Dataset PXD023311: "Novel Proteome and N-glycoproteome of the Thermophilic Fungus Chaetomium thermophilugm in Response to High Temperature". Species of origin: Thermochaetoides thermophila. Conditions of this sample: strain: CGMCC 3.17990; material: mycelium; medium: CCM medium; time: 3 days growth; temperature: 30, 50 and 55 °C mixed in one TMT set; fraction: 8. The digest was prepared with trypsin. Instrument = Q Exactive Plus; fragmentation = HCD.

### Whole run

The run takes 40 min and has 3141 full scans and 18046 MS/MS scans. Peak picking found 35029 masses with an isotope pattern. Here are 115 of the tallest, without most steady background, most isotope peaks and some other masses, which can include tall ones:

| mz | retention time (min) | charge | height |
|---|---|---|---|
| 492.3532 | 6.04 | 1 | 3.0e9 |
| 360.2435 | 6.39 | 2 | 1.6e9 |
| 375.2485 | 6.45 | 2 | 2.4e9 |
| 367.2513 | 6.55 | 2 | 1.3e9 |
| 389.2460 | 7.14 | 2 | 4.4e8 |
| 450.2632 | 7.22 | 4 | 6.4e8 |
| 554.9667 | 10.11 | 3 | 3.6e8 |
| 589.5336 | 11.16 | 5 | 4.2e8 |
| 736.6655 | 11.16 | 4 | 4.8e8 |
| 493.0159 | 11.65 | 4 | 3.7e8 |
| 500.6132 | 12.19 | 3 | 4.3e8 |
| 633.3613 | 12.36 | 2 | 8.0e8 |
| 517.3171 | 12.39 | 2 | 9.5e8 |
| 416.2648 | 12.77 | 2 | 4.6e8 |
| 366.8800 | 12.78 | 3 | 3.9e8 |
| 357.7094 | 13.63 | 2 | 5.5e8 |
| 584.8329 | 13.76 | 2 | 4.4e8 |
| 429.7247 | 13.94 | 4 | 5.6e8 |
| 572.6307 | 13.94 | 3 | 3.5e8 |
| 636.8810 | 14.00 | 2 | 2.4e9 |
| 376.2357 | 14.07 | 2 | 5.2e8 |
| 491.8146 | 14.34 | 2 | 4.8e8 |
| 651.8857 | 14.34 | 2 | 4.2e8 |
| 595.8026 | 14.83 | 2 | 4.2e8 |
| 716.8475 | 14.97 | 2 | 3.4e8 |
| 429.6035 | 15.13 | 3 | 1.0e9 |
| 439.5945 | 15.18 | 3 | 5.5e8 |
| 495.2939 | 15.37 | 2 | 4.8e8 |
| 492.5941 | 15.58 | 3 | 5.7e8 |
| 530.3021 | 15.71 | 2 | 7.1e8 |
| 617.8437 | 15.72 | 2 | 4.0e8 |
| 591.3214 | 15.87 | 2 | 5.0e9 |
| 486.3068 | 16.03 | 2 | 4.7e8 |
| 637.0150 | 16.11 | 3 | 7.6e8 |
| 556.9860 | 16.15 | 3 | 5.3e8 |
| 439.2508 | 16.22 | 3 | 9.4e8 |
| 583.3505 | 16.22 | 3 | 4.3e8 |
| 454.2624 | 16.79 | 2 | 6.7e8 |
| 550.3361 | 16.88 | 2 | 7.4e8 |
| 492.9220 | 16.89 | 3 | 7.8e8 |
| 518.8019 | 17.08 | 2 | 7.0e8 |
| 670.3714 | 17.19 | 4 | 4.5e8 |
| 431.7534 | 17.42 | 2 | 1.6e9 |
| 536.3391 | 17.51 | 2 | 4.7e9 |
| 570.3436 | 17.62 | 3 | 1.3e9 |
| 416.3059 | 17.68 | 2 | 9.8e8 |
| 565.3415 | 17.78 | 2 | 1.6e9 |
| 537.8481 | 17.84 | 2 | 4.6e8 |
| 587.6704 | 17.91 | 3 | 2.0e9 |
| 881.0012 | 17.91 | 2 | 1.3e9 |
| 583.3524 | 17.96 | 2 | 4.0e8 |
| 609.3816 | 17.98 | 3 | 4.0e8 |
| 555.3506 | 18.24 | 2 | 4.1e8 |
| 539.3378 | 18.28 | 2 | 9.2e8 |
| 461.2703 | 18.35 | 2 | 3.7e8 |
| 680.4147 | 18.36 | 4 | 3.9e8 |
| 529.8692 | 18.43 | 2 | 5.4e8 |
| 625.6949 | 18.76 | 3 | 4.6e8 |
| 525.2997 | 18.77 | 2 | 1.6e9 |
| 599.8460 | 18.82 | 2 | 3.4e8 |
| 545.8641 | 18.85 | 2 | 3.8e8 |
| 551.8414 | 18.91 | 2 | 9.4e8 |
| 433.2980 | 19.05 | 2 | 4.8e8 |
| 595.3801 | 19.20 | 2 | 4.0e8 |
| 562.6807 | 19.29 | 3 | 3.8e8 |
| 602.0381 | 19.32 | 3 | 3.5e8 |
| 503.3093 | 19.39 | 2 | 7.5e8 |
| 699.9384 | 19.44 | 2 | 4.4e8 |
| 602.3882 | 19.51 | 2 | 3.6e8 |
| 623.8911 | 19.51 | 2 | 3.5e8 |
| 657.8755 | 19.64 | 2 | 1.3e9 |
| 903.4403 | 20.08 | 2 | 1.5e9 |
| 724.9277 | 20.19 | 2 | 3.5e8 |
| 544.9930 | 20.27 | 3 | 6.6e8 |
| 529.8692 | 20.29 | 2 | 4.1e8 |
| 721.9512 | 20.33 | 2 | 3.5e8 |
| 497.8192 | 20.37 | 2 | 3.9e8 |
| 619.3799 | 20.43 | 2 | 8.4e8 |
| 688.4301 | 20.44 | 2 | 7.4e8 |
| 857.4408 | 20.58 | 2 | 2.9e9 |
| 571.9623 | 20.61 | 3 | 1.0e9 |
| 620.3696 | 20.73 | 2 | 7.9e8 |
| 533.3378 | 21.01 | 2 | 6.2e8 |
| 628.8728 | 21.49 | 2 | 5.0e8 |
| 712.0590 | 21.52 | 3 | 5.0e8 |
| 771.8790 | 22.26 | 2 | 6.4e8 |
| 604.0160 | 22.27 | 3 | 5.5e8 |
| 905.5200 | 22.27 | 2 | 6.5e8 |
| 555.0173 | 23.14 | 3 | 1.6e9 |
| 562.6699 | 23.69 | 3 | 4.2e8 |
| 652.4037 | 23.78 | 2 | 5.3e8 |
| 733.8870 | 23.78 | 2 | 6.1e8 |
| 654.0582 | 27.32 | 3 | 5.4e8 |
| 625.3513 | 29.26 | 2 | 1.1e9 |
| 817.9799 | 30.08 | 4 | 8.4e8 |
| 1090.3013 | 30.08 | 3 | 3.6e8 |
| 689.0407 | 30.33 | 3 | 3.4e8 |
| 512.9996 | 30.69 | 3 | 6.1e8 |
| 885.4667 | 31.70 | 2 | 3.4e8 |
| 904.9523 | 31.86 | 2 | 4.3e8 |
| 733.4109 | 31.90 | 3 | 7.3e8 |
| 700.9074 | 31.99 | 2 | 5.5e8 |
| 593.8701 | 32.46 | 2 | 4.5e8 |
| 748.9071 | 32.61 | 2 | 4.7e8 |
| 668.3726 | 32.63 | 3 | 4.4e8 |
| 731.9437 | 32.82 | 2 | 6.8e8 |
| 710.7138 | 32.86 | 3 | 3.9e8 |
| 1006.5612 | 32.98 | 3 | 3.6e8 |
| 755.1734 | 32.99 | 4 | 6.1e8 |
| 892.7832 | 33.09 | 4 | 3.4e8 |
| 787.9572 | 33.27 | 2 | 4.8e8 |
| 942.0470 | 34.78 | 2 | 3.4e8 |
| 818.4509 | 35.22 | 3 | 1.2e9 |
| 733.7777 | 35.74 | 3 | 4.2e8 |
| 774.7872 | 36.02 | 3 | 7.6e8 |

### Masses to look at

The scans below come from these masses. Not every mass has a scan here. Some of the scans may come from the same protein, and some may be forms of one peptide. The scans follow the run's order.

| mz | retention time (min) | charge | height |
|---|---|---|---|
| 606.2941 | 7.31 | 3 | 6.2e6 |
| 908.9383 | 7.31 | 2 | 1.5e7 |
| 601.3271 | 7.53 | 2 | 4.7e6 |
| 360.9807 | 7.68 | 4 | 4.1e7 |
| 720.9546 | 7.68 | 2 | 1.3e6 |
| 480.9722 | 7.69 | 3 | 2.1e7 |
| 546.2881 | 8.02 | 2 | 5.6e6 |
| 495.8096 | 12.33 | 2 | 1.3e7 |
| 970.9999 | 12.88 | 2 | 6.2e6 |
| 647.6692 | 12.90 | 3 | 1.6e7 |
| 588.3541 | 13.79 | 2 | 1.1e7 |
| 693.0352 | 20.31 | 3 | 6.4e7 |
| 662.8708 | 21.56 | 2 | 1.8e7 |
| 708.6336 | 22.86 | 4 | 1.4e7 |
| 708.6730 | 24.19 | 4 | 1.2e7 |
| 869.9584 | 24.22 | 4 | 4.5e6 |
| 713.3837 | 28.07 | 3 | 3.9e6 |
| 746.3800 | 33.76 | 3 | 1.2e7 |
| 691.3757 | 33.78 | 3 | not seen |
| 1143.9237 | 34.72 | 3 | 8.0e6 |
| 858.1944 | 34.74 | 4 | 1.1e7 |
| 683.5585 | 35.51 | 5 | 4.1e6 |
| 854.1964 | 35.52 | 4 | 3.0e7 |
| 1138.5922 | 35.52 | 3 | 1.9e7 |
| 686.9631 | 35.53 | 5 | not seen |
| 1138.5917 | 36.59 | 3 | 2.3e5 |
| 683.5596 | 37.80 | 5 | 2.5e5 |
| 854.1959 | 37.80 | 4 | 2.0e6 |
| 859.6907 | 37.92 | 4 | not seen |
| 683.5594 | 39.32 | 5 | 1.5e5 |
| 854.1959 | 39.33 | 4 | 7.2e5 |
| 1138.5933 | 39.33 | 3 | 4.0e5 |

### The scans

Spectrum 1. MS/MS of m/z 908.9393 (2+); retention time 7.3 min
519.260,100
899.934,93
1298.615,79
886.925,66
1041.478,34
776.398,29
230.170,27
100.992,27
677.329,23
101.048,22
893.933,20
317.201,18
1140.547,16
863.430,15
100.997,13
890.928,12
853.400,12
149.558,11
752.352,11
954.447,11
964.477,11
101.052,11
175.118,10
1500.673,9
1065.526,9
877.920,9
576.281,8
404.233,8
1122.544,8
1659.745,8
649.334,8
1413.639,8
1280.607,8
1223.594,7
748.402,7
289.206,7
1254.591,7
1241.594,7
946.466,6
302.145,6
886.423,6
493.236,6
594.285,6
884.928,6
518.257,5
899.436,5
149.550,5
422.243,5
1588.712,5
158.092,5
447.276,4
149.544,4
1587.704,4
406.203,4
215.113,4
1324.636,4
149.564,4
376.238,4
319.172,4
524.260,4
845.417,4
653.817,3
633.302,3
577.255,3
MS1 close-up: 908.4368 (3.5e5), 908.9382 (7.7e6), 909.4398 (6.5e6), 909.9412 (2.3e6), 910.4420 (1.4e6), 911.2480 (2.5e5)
Likeliest peptide: (tmt)-SSDGTVSTTGTTSSSGR
ID confidence: 99%
From: Uncharacterized protein (CTHT_0006440, G0RYE8, Chaetomium thermophilum)
Annotated peaks: 158.092 -> y1-NH3; 175.118 -> y1; 215.113 -> y2-NH3; 230.170 -> intact tag; 289.206 -> a1; 302.145 -> y3-NH3; 317.201 -> b1; 319.172 -> y3; 376.238 -> a2; 404.233 -> b2; 406.203 -> y4; 493.236 -> y5; 519.260 -> b3; 576.281 -> b4; 577.255 -> y6-NH3; 594.285 -> y6; 649.334 -> a5; 677.329 -> b5; 748.402 -> a6; 752.352 -> y8; 776.398 -> b6; 845.417 -> b7-H2O; 853.400 -> y9; 863.430 -> b7; 899.934 -> p-H2O++; 946.466 -> b8-H2O; 954.447 -> y10; 964.477 -> b8; 1041.478 -> y11; 1065.526 -> b9; 1122.544 -> b10; 1140.547 -> y12; 1223.594 -> b11; 1241.594 -> y13; 1280.607 -> y14-H2O; 1298.615 -> y14; 1324.636 -> b12; 1413.639 -> y15; 1500.673 -> y16

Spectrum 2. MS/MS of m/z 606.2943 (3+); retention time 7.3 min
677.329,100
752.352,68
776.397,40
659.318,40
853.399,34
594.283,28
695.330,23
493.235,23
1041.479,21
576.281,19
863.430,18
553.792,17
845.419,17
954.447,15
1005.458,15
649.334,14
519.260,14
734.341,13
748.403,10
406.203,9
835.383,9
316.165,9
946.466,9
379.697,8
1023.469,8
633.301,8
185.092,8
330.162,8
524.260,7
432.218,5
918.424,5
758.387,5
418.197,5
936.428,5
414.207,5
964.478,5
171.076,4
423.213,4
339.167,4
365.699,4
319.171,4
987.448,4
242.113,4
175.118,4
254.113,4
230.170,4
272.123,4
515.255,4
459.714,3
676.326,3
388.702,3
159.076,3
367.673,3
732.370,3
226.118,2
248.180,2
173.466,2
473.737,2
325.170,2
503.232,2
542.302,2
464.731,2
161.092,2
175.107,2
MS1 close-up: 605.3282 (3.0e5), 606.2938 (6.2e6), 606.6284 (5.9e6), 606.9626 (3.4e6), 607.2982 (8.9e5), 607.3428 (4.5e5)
Same neutral mass as scan 1, at another charge and at about the same time. Shared peaks include that scan's y3, y4, y5, y6, y8, y9, y10 and y11.
Likeliest peptide: (tmt)-SSDGTVSTTGTTSSSGR
ID confidence: 99%
From: Uncharacterized protein (CTHT_0006440, G0RYE8, Chaetomium thermophilum)
Annotated peaks: 159.076 -> int(GT); 175.118 -> y1; 230.170 -> intact tag; 319.171 -> y3; 339.167 -> y7-H2O++; 367.673 -> y8-H2O++; 406.203 -> y4; 418.197 -> y9-H2O++; 493.235 -> y5; 519.260 -> b3; 576.281 -> b4; 594.283 -> y6; 649.334 -> a5; 659.318 -> b5-H2O; 677.329 -> b5; 695.330 -> y7; 734.341 -> y8-H2O; 748.403 -> a6; 752.352 -> y8; 758.387 -> b6-H2O; 776.397 -> b6; 835.383 -> y9-H2O; 845.419 -> b7-H2O; 853.399 -> y9; 863.430 -> b7; 936.428 -> y10-H2O; 946.466 -> b8-H2O; 954.447 -> y10; 964.478 -> b8; 1023.469 -> y11-H2O; 1041.479 -> y11

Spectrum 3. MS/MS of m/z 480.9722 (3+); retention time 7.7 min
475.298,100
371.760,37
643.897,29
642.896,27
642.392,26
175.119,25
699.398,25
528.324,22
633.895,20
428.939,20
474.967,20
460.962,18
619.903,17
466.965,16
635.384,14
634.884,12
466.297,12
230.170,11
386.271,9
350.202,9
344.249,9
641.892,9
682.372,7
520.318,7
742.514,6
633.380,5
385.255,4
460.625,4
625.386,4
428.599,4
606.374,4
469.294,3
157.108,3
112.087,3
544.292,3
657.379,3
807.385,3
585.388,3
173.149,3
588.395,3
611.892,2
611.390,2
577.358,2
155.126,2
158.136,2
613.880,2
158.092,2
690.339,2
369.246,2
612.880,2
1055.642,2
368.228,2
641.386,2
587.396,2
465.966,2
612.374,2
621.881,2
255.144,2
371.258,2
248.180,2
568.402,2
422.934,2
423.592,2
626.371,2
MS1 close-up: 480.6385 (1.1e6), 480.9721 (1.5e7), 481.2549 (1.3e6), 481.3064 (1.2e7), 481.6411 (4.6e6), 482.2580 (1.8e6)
Likeliest peptide: (tmt)-RPTDK(tmt)PLR
ID confidence: 98%
From: Elongation factor 1-alpha (CTHT_0012210, G0S136, Chaetomium thermophilum)
Annotated peaks: 112.087 -> immonium R-NH3; 157.108 -> y1-H2O; 158.092 -> y1-NH3; 175.119 -> y1; 230.170 -> intact tag; 350.202 -> b4++; 368.228 -> y3-NH3; 371.760 -> y4++; 385.255 -> y3; 386.271 -> b1; 466.297 -> b2-NH3; 474.967 -> p-H2O+++; 475.298 -> p-NH3+++; 520.318 -> b5-NH3++; 528.324 -> y7++; 568.402 -> int(K(tmt)PL); 577.358 -> b6++; 625.386 -> b7-NH3++; 633.895 -> b7++; 682.372 -> b4-NH3; 699.398 -> b4; 742.514 -> y4; 1055.642 -> y7

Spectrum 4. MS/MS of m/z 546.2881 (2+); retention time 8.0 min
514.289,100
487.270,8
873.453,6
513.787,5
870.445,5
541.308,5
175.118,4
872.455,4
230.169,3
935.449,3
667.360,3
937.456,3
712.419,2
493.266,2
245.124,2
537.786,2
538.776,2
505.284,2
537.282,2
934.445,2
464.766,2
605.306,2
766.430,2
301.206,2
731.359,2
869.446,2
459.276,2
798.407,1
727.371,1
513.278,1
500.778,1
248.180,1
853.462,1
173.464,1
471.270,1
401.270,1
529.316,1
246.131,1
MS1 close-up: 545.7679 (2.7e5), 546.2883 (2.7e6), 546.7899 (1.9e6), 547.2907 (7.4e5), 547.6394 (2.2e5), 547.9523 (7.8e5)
Likeliest peptide: (tmt)-AGEPM(ox)VSR
ID confidence: 90%
From: Serine/threonine-protein phosphatase (CTHT_0034640, G0S6E6, Chaetomium thermophilum)
Annotated peaks: 175.118 -> y1; 230.169 -> intact tag; 245.124 -> y2-NH3; 301.206 -> b1; 459.276 -> a3; 487.270 -> b3; 514.289 -> p-CH4SO++; 537.282 -> p-H2O++; 537.786 -> p-H2O++ M+1; 541.308 -> y5-CH4SO; 605.306 -> y5; 667.360 -> b5-CH4SO; 727.371 -> y7-CH4SO; 731.359 -> b5; 766.430 -> b6-CH4SO; 853.462 -> b7-CH4SO

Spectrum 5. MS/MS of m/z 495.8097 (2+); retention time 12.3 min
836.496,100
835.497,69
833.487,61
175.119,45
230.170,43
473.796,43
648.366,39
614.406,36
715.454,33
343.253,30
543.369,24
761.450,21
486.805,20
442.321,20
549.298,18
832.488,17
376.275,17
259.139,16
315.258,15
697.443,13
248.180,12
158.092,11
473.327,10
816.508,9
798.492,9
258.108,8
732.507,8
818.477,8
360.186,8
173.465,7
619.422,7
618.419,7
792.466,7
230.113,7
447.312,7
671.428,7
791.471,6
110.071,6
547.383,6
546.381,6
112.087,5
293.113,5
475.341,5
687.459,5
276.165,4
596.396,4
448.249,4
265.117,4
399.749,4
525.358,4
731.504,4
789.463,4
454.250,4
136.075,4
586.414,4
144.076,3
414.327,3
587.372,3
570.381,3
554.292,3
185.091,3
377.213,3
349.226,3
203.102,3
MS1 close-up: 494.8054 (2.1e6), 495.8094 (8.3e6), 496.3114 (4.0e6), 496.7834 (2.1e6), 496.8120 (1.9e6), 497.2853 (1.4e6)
Likeliest peptide: (tmt)-LVTATTR
ID confidence: 99%
From: Putative dihydrodipicolinate protein (CTHT_0040680, G0SA18, Chaetomium thermophilum)
Annotated peaks: 112.087 -> immonium R-NH3; 158.092 -> y1-NH3; 175.119 -> y1; 230.170 -> intact tag; 259.139 -> y2-NH3; 276.165 -> y2; 315.258 -> a1; 343.253 -> b1; 360.186 -> y3-NH3; 377.213 -> y3; 414.327 -> a2; 442.321 -> b2; 448.249 -> y4; 486.805 -> p-H2O++; 525.358 -> b3-H2O; 543.369 -> b3; 549.298 -> y5; 586.414 -> a4; 596.396 -> b4-H2O; 614.406 -> b4; 648.366 -> y6; 687.459 -> a5; 697.443 -> b5-H2O; 715.454 -> b5; 798.492 -> b6-H2O; 816.508 -> b6

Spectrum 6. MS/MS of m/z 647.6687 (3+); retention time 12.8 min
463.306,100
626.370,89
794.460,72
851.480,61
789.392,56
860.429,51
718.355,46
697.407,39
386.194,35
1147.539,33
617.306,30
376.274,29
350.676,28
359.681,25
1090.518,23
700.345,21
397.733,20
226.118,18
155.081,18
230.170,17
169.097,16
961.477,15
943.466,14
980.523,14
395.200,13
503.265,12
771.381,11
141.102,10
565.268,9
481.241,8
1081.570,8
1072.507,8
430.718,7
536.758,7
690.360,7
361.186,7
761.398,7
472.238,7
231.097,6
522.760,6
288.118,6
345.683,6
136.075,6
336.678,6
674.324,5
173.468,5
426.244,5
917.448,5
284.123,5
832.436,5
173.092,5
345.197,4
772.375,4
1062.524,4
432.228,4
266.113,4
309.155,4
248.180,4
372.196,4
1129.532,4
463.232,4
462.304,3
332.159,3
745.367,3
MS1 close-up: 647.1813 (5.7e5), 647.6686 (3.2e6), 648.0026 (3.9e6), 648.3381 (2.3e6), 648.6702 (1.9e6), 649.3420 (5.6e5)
Likeliest peptide: (tmt)-DSANTAATEGPAYSK(tmt)
ID confidence: 99%
From: Uncharacterized protein (CTHT_0006440, G0RYE8, Chaetomium thermophilum)
Annotated peaks: 136.075 -> immonium Y; 141.102 -> int(PA-CO); 155.081 -> int(GP); 169.097 -> int(PA); 173.092 -> int(TA); 226.118 -> int(GPA); 230.170 -> intact tag; 231.097 -> int(TE); 266.113 -> int(EGP-H2O); 284.123 -> int(EGP); 288.118 -> int(TEG); 332.159 -> int(PAY); 345.197 -> b1; 376.274 -> y1; 397.733 -> y5++; 426.244 -> y6++; 432.228 -> b2; 463.306 -> y2; 503.265 -> b3; 617.306 -> b4; 626.370 -> y3; 690.360 -> a5; 697.407 -> y4; 700.345 -> b5-H2O; 718.355 -> b5; 761.398 -> a6; 771.381 -> b6-H2O; 789.392 -> b6; 794.460 -> y5; 832.436 -> a7; 851.480 -> y6; 860.429 -> b7; 943.466 -> b8-H2O; 961.477 -> b8; 980.523 -> y7; 1062.524 -> a9; 1072.507 -> b9-H2O; 1081.570 -> y8; 1090.518 -> b9; 1129.532 -> b10-H2O; 1147.539 -> b10

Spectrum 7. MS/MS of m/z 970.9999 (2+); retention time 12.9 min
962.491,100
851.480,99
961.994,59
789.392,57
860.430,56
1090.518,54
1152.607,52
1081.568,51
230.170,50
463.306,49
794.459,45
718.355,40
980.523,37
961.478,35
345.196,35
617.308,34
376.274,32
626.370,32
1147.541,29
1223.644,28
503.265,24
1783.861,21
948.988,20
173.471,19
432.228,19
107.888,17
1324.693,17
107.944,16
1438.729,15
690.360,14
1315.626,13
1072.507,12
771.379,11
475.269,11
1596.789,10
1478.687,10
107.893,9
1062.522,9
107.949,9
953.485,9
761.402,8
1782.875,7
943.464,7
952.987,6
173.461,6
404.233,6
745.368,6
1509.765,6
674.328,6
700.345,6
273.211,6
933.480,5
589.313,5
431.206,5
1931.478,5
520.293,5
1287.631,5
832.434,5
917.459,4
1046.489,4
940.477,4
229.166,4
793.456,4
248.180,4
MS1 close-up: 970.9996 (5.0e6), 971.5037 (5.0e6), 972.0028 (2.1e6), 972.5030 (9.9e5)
The same neutral mass as scan 6, at another charge and at about the same time. The peaks in common include scan 6's b10, y1, y2, y3, y5, y6, y7 and y8.
Likeliest peptide: (tmt)-DSANTAATEGPAYSK(tmt)
ID confidence: 99%
From: Uncharacterized protein (CTHT_0006440, G0RYE8, Chaetomium thermophilum)
Annotated peaks: 230.170 -> intact tag; 345.196 -> b1; 376.274 -> y1; 404.233 -> a2; 432.228 -> b2; 463.306 -> y2; 475.269 -> a3; 503.265 -> b3; 589.313 -> a4; 617.308 -> b4; 626.370 -> y3; 690.360 -> a5; 700.345 -> b5-H2O; 718.355 -> b5; 761.402 -> a6; 771.379 -> b6-H2O; 789.392 -> b6; 794.459 -> y5; 832.434 -> a7; 851.480 -> y6; 860.430 -> b7; 933.480 -> a8; 943.464 -> b8-H2O; 961.478 -> b8; 961.994 -> p-H2O++; 962.491 -> p-NH3++; 980.523 -> y7; 1062.522 -> a9; 1072.507 -> b9-H2O; 1081.568 -> y8; 1090.518 -> b9; 1147.541 -> b10; 1152.607 -> y9; 1223.644 -> y10; 1287.631 -> a12; 1315.626 -> b12; 1324.693 -> y11; 1438.729 -> y12; 1478.687 -> b13; 1509.765 -> y13; 1596.789 -> y14

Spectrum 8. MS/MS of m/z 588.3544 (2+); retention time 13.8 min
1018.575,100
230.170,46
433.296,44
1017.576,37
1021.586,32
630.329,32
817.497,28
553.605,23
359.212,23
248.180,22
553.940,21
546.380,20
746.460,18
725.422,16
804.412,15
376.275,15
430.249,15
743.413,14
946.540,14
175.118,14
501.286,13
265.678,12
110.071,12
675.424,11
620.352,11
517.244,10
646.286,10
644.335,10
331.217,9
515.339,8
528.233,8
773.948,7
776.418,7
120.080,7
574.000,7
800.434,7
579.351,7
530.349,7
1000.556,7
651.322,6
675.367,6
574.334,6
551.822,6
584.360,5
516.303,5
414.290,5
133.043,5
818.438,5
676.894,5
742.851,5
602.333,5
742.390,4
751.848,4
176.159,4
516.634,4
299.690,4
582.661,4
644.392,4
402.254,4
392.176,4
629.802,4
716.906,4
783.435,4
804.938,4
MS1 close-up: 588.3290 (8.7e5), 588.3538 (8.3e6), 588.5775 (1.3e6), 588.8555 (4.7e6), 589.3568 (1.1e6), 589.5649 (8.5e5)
Likeliest peptide: (tmt)-EAAELGK(tmt)
ID confidence: 75%
Next best: (tmt)-EAAEIGK(tmt) - 25%
From: Elongation factor 1-alpha (CTHT_0012210, G0S136, Chaetomium thermophilum)
Annotated peaks, assuming the first: 230.170 -> intact tag; 331.217 -> a1; 359.212 -> b1; 376.275 -> y1; 402.254 -> a2; 430.249 -> b2; 433.296 -> y2; 501.286 -> b3; 546.380 -> y3; 579.351 -> p-H2O++; 602.333 -> a4; 630.329 -> b4; 675.424 -> y4; 743.413 -> b5; 746.460 -> y5; 800.434 -> b6; 817.497 -> y6

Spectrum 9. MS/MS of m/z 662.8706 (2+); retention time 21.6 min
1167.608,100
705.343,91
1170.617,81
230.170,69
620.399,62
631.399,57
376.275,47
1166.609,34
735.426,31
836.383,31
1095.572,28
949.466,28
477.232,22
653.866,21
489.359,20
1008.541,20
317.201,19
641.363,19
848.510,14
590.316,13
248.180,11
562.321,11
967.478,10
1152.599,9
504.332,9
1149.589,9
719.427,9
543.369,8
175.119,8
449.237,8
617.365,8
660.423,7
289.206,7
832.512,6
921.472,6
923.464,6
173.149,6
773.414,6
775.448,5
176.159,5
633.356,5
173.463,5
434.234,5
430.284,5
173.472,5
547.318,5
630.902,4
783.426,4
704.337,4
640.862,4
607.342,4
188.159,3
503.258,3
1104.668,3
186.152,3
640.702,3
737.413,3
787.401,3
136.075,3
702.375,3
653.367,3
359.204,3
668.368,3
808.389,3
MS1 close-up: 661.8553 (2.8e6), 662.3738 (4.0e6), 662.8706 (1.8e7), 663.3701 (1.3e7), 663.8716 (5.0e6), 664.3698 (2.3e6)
Likeliest peptide: (tmt)-SC(cam)IDMLK(tmt)
ID confidence: 99%
From: Uncharacterized protein (CTHT_0006440, G0RYE8, Chaetomium thermophilum)
Annotated peaks: 230.170 -> intact tag; 289.206 -> a1; 317.201 -> b1; 376.275 -> y1; 449.237 -> a2; 477.232 -> b2; 489.359 -> y2; 562.321 -> a3; 590.316 -> b3; 620.399 -> y3; 653.866 -> p-H2O++; 705.343 -> b4; 735.426 -> y4; 808.389 -> a5; 836.383 -> b5; 848.510 -> y5; 921.472 -> a6; 949.466 -> b6; 1008.541 -> y6

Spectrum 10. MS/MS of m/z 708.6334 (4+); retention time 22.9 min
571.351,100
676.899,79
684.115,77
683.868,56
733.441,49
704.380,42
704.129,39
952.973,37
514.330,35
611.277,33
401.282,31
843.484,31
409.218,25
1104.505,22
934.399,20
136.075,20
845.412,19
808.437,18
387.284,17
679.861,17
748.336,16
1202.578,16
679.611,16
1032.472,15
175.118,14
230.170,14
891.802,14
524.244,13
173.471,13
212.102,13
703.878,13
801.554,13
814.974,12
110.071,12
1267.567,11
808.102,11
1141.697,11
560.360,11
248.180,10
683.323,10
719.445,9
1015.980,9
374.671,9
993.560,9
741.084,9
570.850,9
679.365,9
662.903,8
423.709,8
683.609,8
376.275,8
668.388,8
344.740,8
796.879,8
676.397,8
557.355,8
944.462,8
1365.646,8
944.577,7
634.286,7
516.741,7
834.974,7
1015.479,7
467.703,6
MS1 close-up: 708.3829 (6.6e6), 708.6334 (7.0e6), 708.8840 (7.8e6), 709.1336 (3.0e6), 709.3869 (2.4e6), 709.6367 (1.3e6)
Likeliest peptide: no peptide assigned

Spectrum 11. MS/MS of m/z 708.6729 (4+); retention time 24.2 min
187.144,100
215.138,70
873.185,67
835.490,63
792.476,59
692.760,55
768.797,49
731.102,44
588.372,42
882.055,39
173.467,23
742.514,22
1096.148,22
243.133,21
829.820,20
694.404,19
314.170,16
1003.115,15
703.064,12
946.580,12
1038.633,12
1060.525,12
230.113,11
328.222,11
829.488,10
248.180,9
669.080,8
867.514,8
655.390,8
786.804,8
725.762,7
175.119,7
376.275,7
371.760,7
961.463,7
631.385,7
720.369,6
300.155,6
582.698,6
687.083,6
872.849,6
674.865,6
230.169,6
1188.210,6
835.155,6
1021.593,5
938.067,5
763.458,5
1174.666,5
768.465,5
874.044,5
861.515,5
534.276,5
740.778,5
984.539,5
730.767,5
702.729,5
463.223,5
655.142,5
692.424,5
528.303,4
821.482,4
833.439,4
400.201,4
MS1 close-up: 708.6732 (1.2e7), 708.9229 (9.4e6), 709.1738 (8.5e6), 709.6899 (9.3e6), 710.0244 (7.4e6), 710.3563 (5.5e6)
Against scan 3, the neutral mass is about 1390.77 Da heavier. Shared peaks include scan 3's y1, y4 and y4++.
Likeliest peptide: TLLEAIDAIEPPK(tmt)RPTDK(tmt)PLR
ID confidence: 99%
From: Elongation factor 1-alpha (CTHT_0012210, G0S136, Chaetomium thermophilum)
Annotated peaks: 175.119 -> y1; 187.144 -> a2; 215.138 -> b2; 230.169 -> intact tag; 243.133 -> int(LE); 300.155 -> int(AID); 314.170 -> int(LEA); 328.222 -> b3; 371.760 -> y4++; 528.303 -> b5; 588.372 -> y11+++; 631.385 -> y12+++; 655.142 -> y19++++; 655.390 -> y19++++ M+1; 669.080 -> y13+++; 692.760 -> y14+++; 731.102 -> y15+++; 742.514 -> y4; 768.797 -> y16+++; 792.476 -> y17+++; 835.490 -> y18+++; 873.185 -> y19+++; 882.055 -> y11++; 938.067 -> y12-NH3++; 946.580 -> y12++; 1003.115 -> y13++; 1038.633 -> y14++; 1096.148 -> y15++; 1188.210 -> y17++

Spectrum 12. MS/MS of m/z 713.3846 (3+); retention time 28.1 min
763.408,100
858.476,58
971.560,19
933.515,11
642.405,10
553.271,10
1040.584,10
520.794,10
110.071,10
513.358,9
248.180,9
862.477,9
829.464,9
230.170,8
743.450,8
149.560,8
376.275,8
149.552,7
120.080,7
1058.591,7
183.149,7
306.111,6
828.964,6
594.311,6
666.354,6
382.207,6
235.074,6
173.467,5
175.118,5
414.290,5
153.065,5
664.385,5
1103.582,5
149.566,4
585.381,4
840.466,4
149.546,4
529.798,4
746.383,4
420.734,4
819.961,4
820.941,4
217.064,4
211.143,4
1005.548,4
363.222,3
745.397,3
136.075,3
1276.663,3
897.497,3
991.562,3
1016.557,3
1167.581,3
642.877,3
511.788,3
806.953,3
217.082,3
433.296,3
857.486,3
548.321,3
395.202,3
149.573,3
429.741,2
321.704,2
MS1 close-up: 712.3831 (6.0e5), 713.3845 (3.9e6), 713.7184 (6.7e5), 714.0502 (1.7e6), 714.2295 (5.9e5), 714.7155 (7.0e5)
Likeliest peptide: (tmt)-ALVETDISM(ox)AVPLGTYGR
ID confidence: 99%
From: Deoxyuridine 5'-triphosphate nucleotidohydrolase (CTHT_0061030, G0SF72, Chaetomium thermophilum)
Annotated peaks: 136.075 -> immonium Y; 175.118 -> y1; 183.149 -> int(PL-CO); 211.143 -> int(PL); 217.064 -> int(SM(ox)-H2O); 217.082 -> int(TD); 230.170 -> intact tag; 235.074 -> int(SM(ox)); 306.111 -> int(SM(ox)A); 382.207 -> y7++; 395.202 -> y3; 414.290 -> b2; 513.358 -> b3; 553.271 -> y5; 642.405 -> b4; 666.354 -> y6; 743.450 -> b5; 745.397 -> y7-H2O; 746.383 -> y7-NH3; 763.408 -> y7; 840.466 -> b6-H2O; 858.476 -> b6; 862.477 -> y8; 933.515 -> y9; 971.560 -> b7; 1016.557 -> y10-CH4SO; 1040.584 -> b8-H2O; 1058.591 -> b8; 1103.582 -> y11-CH4SO; 1167.581 -> y11; 1276.663 -> b10

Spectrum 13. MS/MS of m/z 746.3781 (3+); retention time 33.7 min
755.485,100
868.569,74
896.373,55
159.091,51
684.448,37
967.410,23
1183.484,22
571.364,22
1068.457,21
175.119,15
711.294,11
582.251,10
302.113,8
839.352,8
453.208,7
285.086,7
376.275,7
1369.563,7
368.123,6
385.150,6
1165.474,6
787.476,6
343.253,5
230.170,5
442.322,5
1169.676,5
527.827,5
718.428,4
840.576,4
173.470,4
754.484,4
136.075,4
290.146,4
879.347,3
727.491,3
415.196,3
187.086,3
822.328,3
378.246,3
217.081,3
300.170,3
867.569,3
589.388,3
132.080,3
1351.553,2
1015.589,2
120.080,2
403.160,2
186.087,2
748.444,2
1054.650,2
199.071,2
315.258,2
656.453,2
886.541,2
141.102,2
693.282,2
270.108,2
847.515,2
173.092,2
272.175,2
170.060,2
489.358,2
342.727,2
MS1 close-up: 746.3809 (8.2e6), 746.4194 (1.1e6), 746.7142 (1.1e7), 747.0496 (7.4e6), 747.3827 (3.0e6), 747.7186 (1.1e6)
Likeliest peptide: (tmt)-IVELALWDTAGQEEYDR
ID confidence: 99%
From: Uncharacterized protein (CTHT_0006440, G0RYE8, Chaetomium thermophilum)
Annotated peaks: 136.075 -> immonium Y; 159.091 -> immonium W; 173.092 -> int(TA); 175.119 -> y1; 186.087 -> int(GQ); 199.071 -> int(DT-H2O); 217.081 -> int(DT); 230.170 -> intact tag; 272.175 -> int(LW-CO); 290.146 -> y2; 300.170 -> int(LW); 302.113 -> int(WD); 315.258 -> a1; 343.253 -> b1; 385.150 -> int(WDT-H2O); 403.160 -> int(WDT); 415.196 -> int(LWD); 442.322 -> b2; 453.208 -> y3; 571.364 -> b3; 582.251 -> y4; 656.453 -> a4; 684.448 -> b4; 693.282 -> y5-H2O; 711.294 -> y5; 727.491 -> a5; 755.485 -> b5; 822.328 -> y6-NH3; 839.352 -> y6; 840.576 -> a6; 868.569 -> b6; 879.347 -> y7-NH3; 896.373 -> y7; 967.410 -> y8; 1054.650 -> b7; 1068.457 -> y9; 1165.474 -> y10-H2O; 1169.676 -> b8; 1183.484 -> y10; 1351.553 -> y11-H2O; 1369.563 -> y11
Apparently also in the isolation window: (tmt)-TITLEVESSDTIENVK(tmt) (3+), giving 376.275 -> y1; 589.388 -> y3; 718.428 -> y4; 787.476 -> b5; 886.541 -> b6; 1015.589 -> b7

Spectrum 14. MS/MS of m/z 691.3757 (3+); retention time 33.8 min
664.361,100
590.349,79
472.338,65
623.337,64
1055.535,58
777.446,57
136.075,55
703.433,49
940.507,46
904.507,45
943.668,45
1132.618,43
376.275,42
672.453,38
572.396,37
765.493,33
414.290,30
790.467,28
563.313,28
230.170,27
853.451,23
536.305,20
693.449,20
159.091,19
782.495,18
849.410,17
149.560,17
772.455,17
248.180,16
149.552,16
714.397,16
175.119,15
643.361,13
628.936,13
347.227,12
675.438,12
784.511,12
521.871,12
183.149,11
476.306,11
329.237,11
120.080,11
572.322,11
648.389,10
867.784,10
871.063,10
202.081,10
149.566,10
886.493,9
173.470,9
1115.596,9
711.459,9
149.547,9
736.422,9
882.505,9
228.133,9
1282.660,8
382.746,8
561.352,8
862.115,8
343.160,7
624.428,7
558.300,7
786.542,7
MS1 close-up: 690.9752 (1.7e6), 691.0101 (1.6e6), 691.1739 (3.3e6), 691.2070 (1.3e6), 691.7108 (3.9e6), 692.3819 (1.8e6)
Likeliest peptide: (tmt)-VFNISNLDYITSSTLR
ID confidence: 99%
From: Putative cell wall protein (CTHT_0063570, G0SEF6, Chaetomium thermophilum)
Annotated peaks: 120.080 -> immonium F; 136.075 -> immonium Y; 175.119 -> y1; 202.081 -> int(SN); 228.133 -> int(NI); 230.170 -> intact tag; 329.237 -> b1; 343.160 -> int(NLD); 476.306 -> b2; 563.313 -> y5; 590.349 -> b3; 664.361 -> y6; 675.438 -> a4; 703.433 -> b4; 772.455 -> b5-H2O; 777.446 -> y7; 790.467 -> b5; 886.493 -> b6-H2O; 904.507 -> b6; 940.507 -> y8; 1055.535 -> y9; 1115.596 -> b8-NH3; 1132.618 -> b8; 1282.660 -> y11

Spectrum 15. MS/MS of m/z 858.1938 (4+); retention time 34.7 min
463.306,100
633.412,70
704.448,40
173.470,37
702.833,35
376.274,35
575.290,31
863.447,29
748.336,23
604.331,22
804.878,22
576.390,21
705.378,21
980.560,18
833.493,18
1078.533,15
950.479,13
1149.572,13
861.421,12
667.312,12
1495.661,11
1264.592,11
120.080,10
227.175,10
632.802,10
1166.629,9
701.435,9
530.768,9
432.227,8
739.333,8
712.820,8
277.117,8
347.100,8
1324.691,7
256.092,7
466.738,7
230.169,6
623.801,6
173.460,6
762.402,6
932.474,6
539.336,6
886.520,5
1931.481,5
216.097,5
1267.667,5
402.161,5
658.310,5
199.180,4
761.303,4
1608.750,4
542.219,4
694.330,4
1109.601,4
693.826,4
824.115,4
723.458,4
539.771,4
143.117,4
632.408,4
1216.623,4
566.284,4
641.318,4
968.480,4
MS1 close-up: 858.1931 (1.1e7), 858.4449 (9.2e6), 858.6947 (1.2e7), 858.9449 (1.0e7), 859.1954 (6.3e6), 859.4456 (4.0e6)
Likeliest peptide: (tmt)-NM(ox)ITGTSQADC(cam)AILIIASGTGEFEAGISK(tmt)
ID confidence: 99%
From: Elongation factor 1-alpha (CTHT_0012210, G0S136, Chaetomium thermophilum)
Annotated peaks: 120.080 -> immonium F; 199.180 -> int(IL-CO); 216.097 -> int(SQ); 227.175 -> int(IL); 230.169 -> intact tag; 277.117 -> int(EF); 347.100 -> int(ADC(cam)); 376.274 -> y1; 402.161 -> int(SQAD); 463.306 -> y2; 576.390 -> y3; 604.331 -> b3; 633.412 -> y4; 704.448 -> y5; 705.378 -> b4; 762.402 -> b5; 833.493 -> y6; 863.447 -> b6; 932.474 -> b7-H2O; 950.479 -> b7; 980.560 -> y7; 1078.533 -> b8; 1109.601 -> y8; 1149.572 -> b9; 1166.629 -> y9; 1264.592 -> b10; 1267.667 -> y10; 1324.691 -> y11; 1495.661 -> b12; 1608.750 -> b13

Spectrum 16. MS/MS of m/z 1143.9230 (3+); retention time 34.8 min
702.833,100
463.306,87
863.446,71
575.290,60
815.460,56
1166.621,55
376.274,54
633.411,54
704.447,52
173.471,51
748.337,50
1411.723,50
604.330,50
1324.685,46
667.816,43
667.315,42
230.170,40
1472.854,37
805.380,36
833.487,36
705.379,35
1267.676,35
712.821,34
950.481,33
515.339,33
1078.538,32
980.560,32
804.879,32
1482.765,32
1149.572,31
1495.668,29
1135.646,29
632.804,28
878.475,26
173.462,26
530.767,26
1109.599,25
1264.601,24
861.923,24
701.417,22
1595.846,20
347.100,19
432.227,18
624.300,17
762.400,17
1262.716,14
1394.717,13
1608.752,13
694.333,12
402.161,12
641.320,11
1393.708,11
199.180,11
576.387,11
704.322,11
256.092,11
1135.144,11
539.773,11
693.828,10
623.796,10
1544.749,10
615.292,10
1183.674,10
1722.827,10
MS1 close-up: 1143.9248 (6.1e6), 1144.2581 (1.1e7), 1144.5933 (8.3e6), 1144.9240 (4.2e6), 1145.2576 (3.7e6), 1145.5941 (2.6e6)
The same neutral mass as scan 15, in a different charge state and at about the same time. The peaks in common include that scan's y4, y5, y6, y7, y8, y9, y10 and y11.
Likeliest peptide: (tmt)-NM(ox)ITGTSQADC(cam)AILIIASGTGEFEAGISK(tmt)
ID confidence: 99%
From: Elongation factor 1-alpha (CTHT_0012210, G0S136, Chaetomium thermophilum)
Annotated peaks: 230.170 -> intact tag; 347.100 -> int(ADC(cam)); 376.274 -> y1; 402.161 -> int(SQAD); 463.306 -> y2; 576.387 -> y3; 604.330 -> b3; 633.411 -> y4; 704.447 -> y5; 705.379 -> b4; 762.400 -> b5; 833.487 -> y6; 863.446 -> b6; 950.481 -> b7; 980.560 -> y7; 1078.538 -> b8; 1109.599 -> y8; 1149.572 -> b9; 1166.621 -> y9; 1264.601 -> b10; 1267.676 -> y10; 1324.685 -> y11; 1393.708 -> y12-H2O; 1394.717 -> y12-H2O M+1; 1411.723 -> y12; 1482.765 -> y13; 1495.668 -> b12; 1544.749 -> b13-CH4SO; 1595.846 -> y14; 1608.752 -> b13

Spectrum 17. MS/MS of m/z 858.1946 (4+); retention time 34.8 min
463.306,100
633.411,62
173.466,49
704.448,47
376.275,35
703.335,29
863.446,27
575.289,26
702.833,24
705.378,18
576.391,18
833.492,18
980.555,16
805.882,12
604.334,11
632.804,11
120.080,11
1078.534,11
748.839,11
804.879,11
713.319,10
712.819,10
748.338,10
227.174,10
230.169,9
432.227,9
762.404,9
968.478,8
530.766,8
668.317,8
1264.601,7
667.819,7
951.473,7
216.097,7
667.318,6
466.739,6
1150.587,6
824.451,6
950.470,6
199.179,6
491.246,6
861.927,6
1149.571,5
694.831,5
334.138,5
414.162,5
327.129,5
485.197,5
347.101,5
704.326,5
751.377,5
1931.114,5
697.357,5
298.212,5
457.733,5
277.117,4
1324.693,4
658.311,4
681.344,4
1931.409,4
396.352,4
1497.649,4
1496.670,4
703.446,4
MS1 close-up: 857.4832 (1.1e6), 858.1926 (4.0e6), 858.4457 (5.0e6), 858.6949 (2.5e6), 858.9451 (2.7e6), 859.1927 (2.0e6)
The same neutral mass as scan 16, at another charge and at about the same time. Shared peaks include that scan's y1, y2, y3, y4, y5, y6, y7 and y11.
Likeliest peptide: (tmt)-NM(ox)ITGTSQADC(cam)AILIIASGTGEFEAGISK(tmt)
ID confidence: 99%
From: Elongation factor 1-alpha (CTHT_0012210, G0S136, Chaetomium thermophilum)
Annotated peaks: 120.080 -> immonium F; 199.179 -> int(IL-CO); 216.097 -> int(SQ); 227.174 -> int(IL); 230.169 -> intact tag; 277.117 -> int(EF); 298.212 -> int(AIL); 334.138 -> int(GEF); 347.101 -> int(ADC(cam)); 376.275 -> y1; 463.306 -> y2; 491.246 -> b2; 576.391 -> y3; 604.334 -> b3; 633.411 -> y4; 697.357 -> y12-H2O++; 704.448 -> y5; 705.378 -> b4; 762.404 -> b5; 833.492 -> y6; 863.446 -> b6; 950.470 -> b7; 951.473 -> b7 M+1; 980.555 -> y7; 1078.534 -> b8; 1149.571 -> b9; 1264.601 -> b10; 1324.693 -> y11

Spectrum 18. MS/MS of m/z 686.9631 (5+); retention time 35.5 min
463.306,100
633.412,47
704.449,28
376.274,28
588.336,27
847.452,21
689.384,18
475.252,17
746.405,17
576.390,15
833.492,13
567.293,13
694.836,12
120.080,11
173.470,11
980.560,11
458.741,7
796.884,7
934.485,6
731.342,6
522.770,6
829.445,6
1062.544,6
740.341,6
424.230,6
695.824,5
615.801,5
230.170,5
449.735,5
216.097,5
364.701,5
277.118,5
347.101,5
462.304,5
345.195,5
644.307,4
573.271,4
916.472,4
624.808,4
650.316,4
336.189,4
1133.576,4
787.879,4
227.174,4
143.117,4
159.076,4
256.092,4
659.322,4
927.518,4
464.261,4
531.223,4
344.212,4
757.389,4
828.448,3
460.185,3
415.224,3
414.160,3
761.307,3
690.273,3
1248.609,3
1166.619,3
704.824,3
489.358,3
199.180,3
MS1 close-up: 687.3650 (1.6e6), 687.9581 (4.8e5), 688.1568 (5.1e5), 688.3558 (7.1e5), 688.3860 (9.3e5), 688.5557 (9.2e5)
Likeliest peptide: (tmt)-NM(ox)ITGTSQADC(cam)AILIIASGTGEFEAGISK(tmt) as its M+1 isotope
ID confidence: 85%
Next best: (tmt)-N(deam)M(ox)ITGTSQADC(cam)AILIIASGTGEFEAGISK(tmt) - 5%
From: Elongation factor 1-alpha (CTHT_0012210, G0S136, Chaetomium thermophilum)
Annotated peaks, assuming the first: 120.080 -> immonium F; 159.076 -> int(TG); 199.180 -> int(IL-CO); 216.097 -> int(SQ); 227.174 -> int(IL); 230.170 -> intact tag; 277.118 -> int(EF); 344.212 -> b1; 347.101 -> int(ADC(cam)); 376.274 -> y1; 460.185 -> int(DC(cam)AI); 463.306 -> y2; 576.390 -> y3; 633.412 -> y4; 704.449 -> y5; 833.492 -> y6; 980.560 -> y7; 1166.619 -> y9

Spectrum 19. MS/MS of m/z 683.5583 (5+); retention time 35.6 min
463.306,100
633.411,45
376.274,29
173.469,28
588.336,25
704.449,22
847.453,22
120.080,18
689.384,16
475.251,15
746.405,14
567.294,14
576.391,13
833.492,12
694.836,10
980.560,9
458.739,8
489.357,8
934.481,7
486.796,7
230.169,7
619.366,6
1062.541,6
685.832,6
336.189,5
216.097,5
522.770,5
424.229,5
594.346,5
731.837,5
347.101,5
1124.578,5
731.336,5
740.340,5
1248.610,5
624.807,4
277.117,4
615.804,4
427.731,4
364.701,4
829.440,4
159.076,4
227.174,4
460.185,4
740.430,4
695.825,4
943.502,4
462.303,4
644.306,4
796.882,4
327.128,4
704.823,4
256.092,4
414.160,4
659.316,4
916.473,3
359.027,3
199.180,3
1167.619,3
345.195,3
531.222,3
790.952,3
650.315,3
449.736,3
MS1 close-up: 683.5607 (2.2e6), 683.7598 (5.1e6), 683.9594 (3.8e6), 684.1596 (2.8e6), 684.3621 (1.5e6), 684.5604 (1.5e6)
Compared with scan 15, this peptide measures about 15.99 Da lighter. Recurring here: scan 15's y1, y2, y3, y4, y5, y6 and y7. Moved by the same mass: that scan's b3 to 588.336, b4 to 689.384, b5 to 746.405, b6 to 847.453, b7 to 934.481.
Likeliest peptide: (tmt)-NMITGTSQADC(cam)AILIIASGTGEFEAGISK(tmt)
ID confidence: 99%
From: Elongation factor 1-alpha (CTHT_0012210, G0S136, Chaetomium thermophilum)
Annotated peaks: 120.080 -> immonium F; 159.076 -> int(TG); 199.180 -> int(IL-CO); 216.097 -> int(SQ); 227.174 -> int(IL); 230.169 -> intact tag; 277.117 -> int(EF); 347.101 -> int(ADC(cam)); 376.274 -> y1; 460.185 -> int(DC(cam)AI); 463.306 -> y2; 475.251 -> b2; 576.391 -> y3; 588.336 -> b3; 633.411 -> y4; 689.384 -> b4; 704.449 -> y5; 746.405 -> b5; 829.440 -> b6-H2O; 833.492 -> y6; 847.453 -> b6; 916.473 -> b7-H2O; 934.481 -> b7; 980.560 -> y7; 1062.541 -> b8; 1167.619 -> y21-H2O++; 1248.610 -> b10

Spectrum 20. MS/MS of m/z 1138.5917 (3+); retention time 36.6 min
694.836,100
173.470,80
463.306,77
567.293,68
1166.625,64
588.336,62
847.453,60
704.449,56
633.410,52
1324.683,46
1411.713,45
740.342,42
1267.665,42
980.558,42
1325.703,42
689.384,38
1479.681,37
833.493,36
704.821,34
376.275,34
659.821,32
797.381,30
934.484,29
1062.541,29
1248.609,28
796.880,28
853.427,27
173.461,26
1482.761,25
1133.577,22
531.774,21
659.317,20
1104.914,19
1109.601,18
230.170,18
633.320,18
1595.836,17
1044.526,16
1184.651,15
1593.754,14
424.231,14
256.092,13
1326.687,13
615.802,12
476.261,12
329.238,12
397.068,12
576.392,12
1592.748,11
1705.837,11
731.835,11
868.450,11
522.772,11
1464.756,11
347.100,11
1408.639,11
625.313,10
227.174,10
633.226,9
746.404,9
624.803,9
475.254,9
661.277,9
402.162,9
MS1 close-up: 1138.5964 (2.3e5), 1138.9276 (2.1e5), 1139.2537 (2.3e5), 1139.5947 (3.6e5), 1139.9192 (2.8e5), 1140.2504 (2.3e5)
Same neutral mass as scan 19, in a different charge state. Recurring here: that scan's b10, y1, y2, y3, y4, y5, y6 and y7.
Likeliest peptide: (tmt)-NMITGTSQADC(cam)AILIIASGTGEFEAGISK(tmt)
ID confidence: 99%
From: Elongation factor 1-alpha (CTHT_0012210, G0S136, Chaetomium thermophilum)
Annotated peaks: 227.174 -> int(IL); 230.170 -> intact tag; 347.100 -> int(ADC(cam)); 376.275 -> y1; 402.162 -> int(SQAD); 463.306 -> y2; 475.254 -> b2; 576.392 -> y3; 588.336 -> b3; 633.410 -> y4; 689.384 -> b4; 704.449 -> y5; 746.404 -> b5; 833.493 -> y6; 847.453 -> b6; 934.484 -> b7; 980.558 -> y7; 1044.526 -> b8-H2O; 1062.541 -> b8; 1109.601 -> y8; 1133.577 -> b9; 1166.625 -> y9; 1248.609 -> b10; 1267.665 -> y10; 1324.683 -> y11; 1408.639 -> b11; 1411.713 -> y12; 1464.756 -> y13-H2O; 1479.681 -> b12; 1482.761 -> y13; 1592.748 -> b13; 1593.754 -> b13 M+1; 1595.836 -> y14; 1705.837 -> b14

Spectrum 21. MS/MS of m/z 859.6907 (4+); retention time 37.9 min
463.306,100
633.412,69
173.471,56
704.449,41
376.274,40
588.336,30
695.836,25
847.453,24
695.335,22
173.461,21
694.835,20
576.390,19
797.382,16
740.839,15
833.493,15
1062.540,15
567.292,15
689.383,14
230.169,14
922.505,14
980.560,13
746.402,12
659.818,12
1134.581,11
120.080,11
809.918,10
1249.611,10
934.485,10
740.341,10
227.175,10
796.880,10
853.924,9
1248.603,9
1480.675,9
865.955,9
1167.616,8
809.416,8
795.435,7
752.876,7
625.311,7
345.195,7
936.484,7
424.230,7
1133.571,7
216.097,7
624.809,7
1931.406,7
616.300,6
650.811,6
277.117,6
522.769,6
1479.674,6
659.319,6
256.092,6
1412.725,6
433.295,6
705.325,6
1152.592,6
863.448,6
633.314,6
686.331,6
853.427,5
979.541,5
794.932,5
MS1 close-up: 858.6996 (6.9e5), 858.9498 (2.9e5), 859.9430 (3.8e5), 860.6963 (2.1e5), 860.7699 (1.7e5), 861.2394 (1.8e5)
Relative to scan 19, the neutral mass is about 21.98 Da heavier. Recurring here: scan 19's b10, y1, y2, y3, y4, y5, y6 and y7.
Likeliest peptide: (tmt)-NMITGTSQADC(cam)AILIIASGTGEFEAGISK(tmt) plus a sodium ion in place of a proton (+21.982 Da), site not determined
ID confidence: 90%
From: Elongation factor 1-alpha (CTHT_0012210, G0S136, Chaetomium thermophilum)
Annotated peaks: 120.080 -> immonium F; 216.097 -> int(SQ); 227.175 -> int(IL); 230.169 -> intact tag; 277.117 -> int(FE); 376.274 -> y1; 463.306 -> y2; 576.390 -> y3; 588.336 -> b3; 633.412 -> y4; 689.383 -> b4; 704.449 -> y5; 746.402 -> b5; 752.876 -> y13++; 809.416 -> y14++; 809.918 -> y14++ M+1; 833.493 -> y6; 847.453 -> b6; 865.955 -> y15++; 922.505 -> y16++; 934.485 -> b7; 980.560 -> y7; 1062.540 -> b8; 1133.571 -> b9; 1248.603 -> b10; 1249.611 -> b10 M+1; 1479.674 -> b12; 1480.675 -> b12 M+1

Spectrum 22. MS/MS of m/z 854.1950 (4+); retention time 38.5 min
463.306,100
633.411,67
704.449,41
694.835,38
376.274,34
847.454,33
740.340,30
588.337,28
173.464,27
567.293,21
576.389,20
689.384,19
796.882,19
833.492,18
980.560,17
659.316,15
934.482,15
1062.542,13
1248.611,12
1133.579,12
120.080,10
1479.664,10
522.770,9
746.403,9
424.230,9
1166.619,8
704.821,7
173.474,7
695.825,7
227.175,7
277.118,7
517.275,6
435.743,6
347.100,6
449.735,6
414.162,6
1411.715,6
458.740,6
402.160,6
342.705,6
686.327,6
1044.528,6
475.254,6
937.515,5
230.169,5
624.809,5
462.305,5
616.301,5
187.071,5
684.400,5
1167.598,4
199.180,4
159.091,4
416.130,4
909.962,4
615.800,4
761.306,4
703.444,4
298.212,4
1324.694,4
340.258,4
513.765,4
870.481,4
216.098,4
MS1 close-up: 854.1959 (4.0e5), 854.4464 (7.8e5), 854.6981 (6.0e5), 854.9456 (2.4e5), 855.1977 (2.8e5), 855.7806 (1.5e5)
Same neutral mass as scan 20, in a different charge state, but 2 min later. Recurring here: scan 20's y3, y4, y5, y6, y7, y9, y11 and y12.
Likeliest peptide: (tmt)-NMITGTSQADC(cam)AILIIASGTGEFEAGISK(tmt)
ID confidence: 99%
From: Elongation factor 1-alpha (CTHT_0012210, G0S136, Chaetomium thermophilum)
Annotated peaks: 120.080 -> immonium F; 187.071 -> int(AD); 199.180 -> int(IL-CO); 216.098 -> int(SQ); 227.175 -> int(IL); 230.169 -> intact tag; 277.118 -> int(EF); 298.212 -> int(AIL); 340.258 -> int(ILI); 347.100 -> int(ADC(cam)); 376.274 -> y1; 402.160 -> int(SQAD); 463.306 -> y2; 475.254 -> b2; 576.389 -> y3; 588.337 -> b3; 633.411 -> y4; 689.384 -> b4; 704.449 -> y5; 746.403 -> b5; 833.492 -> y6; 847.454 -> b6; 934.482 -> b7; 980.560 -> y7; 1044.528 -> b8-H2O; 1062.542 -> b8; 1133.579 -> b9; 1166.619 -> y9; 1167.598 -> y21-H2O++; 1248.611 -> b10; 1324.694 -> y11; 1411.715 -> y12; 1479.664 -> b12

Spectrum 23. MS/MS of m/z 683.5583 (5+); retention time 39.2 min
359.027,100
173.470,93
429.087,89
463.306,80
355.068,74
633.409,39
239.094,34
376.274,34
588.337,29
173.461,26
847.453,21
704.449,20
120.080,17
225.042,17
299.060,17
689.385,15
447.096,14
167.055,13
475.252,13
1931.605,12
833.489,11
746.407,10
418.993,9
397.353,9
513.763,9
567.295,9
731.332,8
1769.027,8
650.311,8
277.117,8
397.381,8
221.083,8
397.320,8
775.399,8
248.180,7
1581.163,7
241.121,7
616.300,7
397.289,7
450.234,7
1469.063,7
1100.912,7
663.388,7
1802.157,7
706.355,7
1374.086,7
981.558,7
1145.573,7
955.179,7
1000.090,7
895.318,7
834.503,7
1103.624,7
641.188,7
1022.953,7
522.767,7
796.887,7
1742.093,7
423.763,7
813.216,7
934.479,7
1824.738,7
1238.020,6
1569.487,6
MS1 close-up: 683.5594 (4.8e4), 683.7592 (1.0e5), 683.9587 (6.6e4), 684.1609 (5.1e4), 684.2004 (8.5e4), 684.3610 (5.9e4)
The same precursor as scan 19, but 4 min later. The peaks in common include scan 19's b5, b6, b7, y1, y2, y4, y5 and y6.
Likeliest peptide: (tmt)-NMITGTSQADC(cam)AILIIASGTGEFEAGISK(tmt)
ID confidence: 90%
From: Elongation factor 1-alpha (CTHT_0012210, G0S136, Chaetomium thermophilum)
Annotated peaks: 120.080 -> immonium F; 376.274 -> y1; 463.306 -> y2; 475.252 -> b2; 588.337 -> b3; 633.409 -> y4; 689.385 -> b4; 704.449 -> y5; 706.355 -> y12++; 746.407 -> b5; 833.489 -> y6; 847.453 -> b6; 934.479 -> b7

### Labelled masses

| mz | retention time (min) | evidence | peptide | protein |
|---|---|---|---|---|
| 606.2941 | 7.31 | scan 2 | (tmt)-SSDGTVSTTGTTSSSGR | Uncharacterized protein (G0RYE8) |
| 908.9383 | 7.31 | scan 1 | (tmt)-SSDGTVSTTGTTSSSGR | Uncharacterized protein (G0RYE8) |
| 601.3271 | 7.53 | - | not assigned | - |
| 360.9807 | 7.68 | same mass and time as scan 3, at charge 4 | (tmt)-RPTDK(tmt)PLR | Elongation factor 1-alpha (G0S136) |
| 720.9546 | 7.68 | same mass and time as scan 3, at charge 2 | (tmt)-RPTDK(tmt)PLR | Elongation factor 1-alpha (G0S136) |
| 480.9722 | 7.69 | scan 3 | (tmt)-RPTDK(tmt)PLR | Elongation factor 1-alpha (G0S136) |
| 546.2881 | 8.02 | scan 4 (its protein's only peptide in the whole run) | (tmt)-AGEPM(ox)VSR | Serine/threonine-protein phosphatase (G0S6E6) (rests on one peptide) |
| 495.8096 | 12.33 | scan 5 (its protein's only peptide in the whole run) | (tmt)-LVTATTR | Putative dihydrodipicolinate protein (G0SA18) (rests on one peptide) |
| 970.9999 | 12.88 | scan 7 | (tmt)-DSANTAATEGPAYSK(tmt) | Uncharacterized protein (G0RYE8) |
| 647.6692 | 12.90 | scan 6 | (tmt)-DSANTAATEGPAYSK(tmt) | Uncharacterized protein (G0RYE8) |
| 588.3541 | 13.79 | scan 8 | (tmt)-EAAELGK(tmt) (I or L uncertain) | Elongation factor 1-alpha (G0S136) |
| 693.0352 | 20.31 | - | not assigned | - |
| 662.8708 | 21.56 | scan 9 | (tmt)-SC(cam)IDMLK(tmt) | Uncharacterized protein (G0RYE8) |
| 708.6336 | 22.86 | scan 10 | not assigned | - |
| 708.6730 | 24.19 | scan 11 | TLLEAIDAIEPPK(tmt)RPTDK(tmt)PLR | Elongation factor 1-alpha (G0S136) |
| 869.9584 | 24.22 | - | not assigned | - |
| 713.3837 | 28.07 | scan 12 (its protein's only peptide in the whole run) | (tmt)-ALVETDISM(ox)AVPLGTYGR | Deoxyuridine 5'-triphosphate nucleotidohydrolase (G0SF72) (rests on one peptide) |
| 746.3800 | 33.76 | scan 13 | (tmt)-IVELALWDTAGQEEYDR | Uncharacterized protein (G0RYE8) |
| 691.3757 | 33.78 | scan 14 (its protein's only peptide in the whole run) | (tmt)-VFNISNLDYITSSTLR | Putative cell wall protein (G0SEF6) (rests on one peptide) |
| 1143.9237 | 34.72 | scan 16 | (tmt)-NM(ox)ITGTSQADC(cam)AILIIASGTGEFEAGISK(tmt) | Elongation factor 1-alpha (G0S136) |
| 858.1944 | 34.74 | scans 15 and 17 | (tmt)-NM(ox)ITGTSQADC(cam)AILIIASGTGEFEAGISK(tmt) | Elongation factor 1-alpha (G0S136) |
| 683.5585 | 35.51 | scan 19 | (tmt)-NMITGTSQADC(cam)AILIIASGTGEFEAGISK(tmt) | Elongation factor 1-alpha (G0S136) |
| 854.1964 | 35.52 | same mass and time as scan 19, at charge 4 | (tmt)-NMITGTSQADC(cam)AILIIASGTGEFEAGISK(tmt) | Elongation factor 1-alpha (G0S136) |
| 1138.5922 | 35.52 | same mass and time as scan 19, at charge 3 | (tmt)-NMITGTSQADC(cam)AILIIASGTGEFEAGISK(tmt) | Elongation factor 1-alpha (G0S136) |
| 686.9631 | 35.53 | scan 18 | (tmt)-NM(ox)ITGTSQADC(cam)AILIIASGTGEFEAGISK(tmt) as its M+1 isotope | Elongation factor 1-alpha (G0S136) |
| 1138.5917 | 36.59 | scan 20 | (tmt)-NMITGTSQADC(cam)AILIIASGTGEFEAGISK(tmt) | Elongation factor 1-alpha (G0S136) |
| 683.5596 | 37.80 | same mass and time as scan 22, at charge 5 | (tmt)-NMITGTSQADC(cam)AILIIASGTGEFEAGISK(tmt) | Elongation factor 1-alpha (G0S136) |
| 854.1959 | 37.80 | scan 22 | (tmt)-NMITGTSQADC(cam)AILIIASGTGEFEAGISK(tmt) | Elongation factor 1-alpha (G0S136) |
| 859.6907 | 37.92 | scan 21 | (tmt)-NMITGTSQADC(cam)AILIIASGTGEFEAGISK(tmt) and a sodium ion in place of a proton (+21.982 Da), position not fixed by the fragments | Elongation factor 1-alpha (G0S136) |
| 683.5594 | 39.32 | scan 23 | (tmt)-NMITGTSQADC(cam)AILIIASGTGEFEAGISK(tmt) | Elongation factor 1-alpha (G0S136) |
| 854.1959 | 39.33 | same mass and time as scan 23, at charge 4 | (tmt)-NMITGTSQADC(cam)AILIIASGTGEFEAGISK(tmt) | Elongation factor 1-alpha (G0S136) |
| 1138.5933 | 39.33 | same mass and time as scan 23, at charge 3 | (tmt)-NMITGTSQADC(cam)AILIIASGTGEFEAGISK(tmt) | Elongation factor 1-alpha (G0S136) |

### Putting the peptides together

- Scans 1, 2, 6, 7, 9 and 13: 4 peptides of Uncharacterized protein (CTHT_0006440, G0RYE8, Chaetomium thermophilum). These scans cover residues 41-72, 120-136 and 194-200 of its 291 residues.
- Scans 3, 8, 11, 15, 16, 17, 18, 19, 20, 21, 22 and 23: 4 peptides of Elongation factor 1-alpha (CTHT_0012210, G0S136, Chaetomium thermophilum). These scans cover residues 46-52, 102-130 and 226-246 of its 460 residues.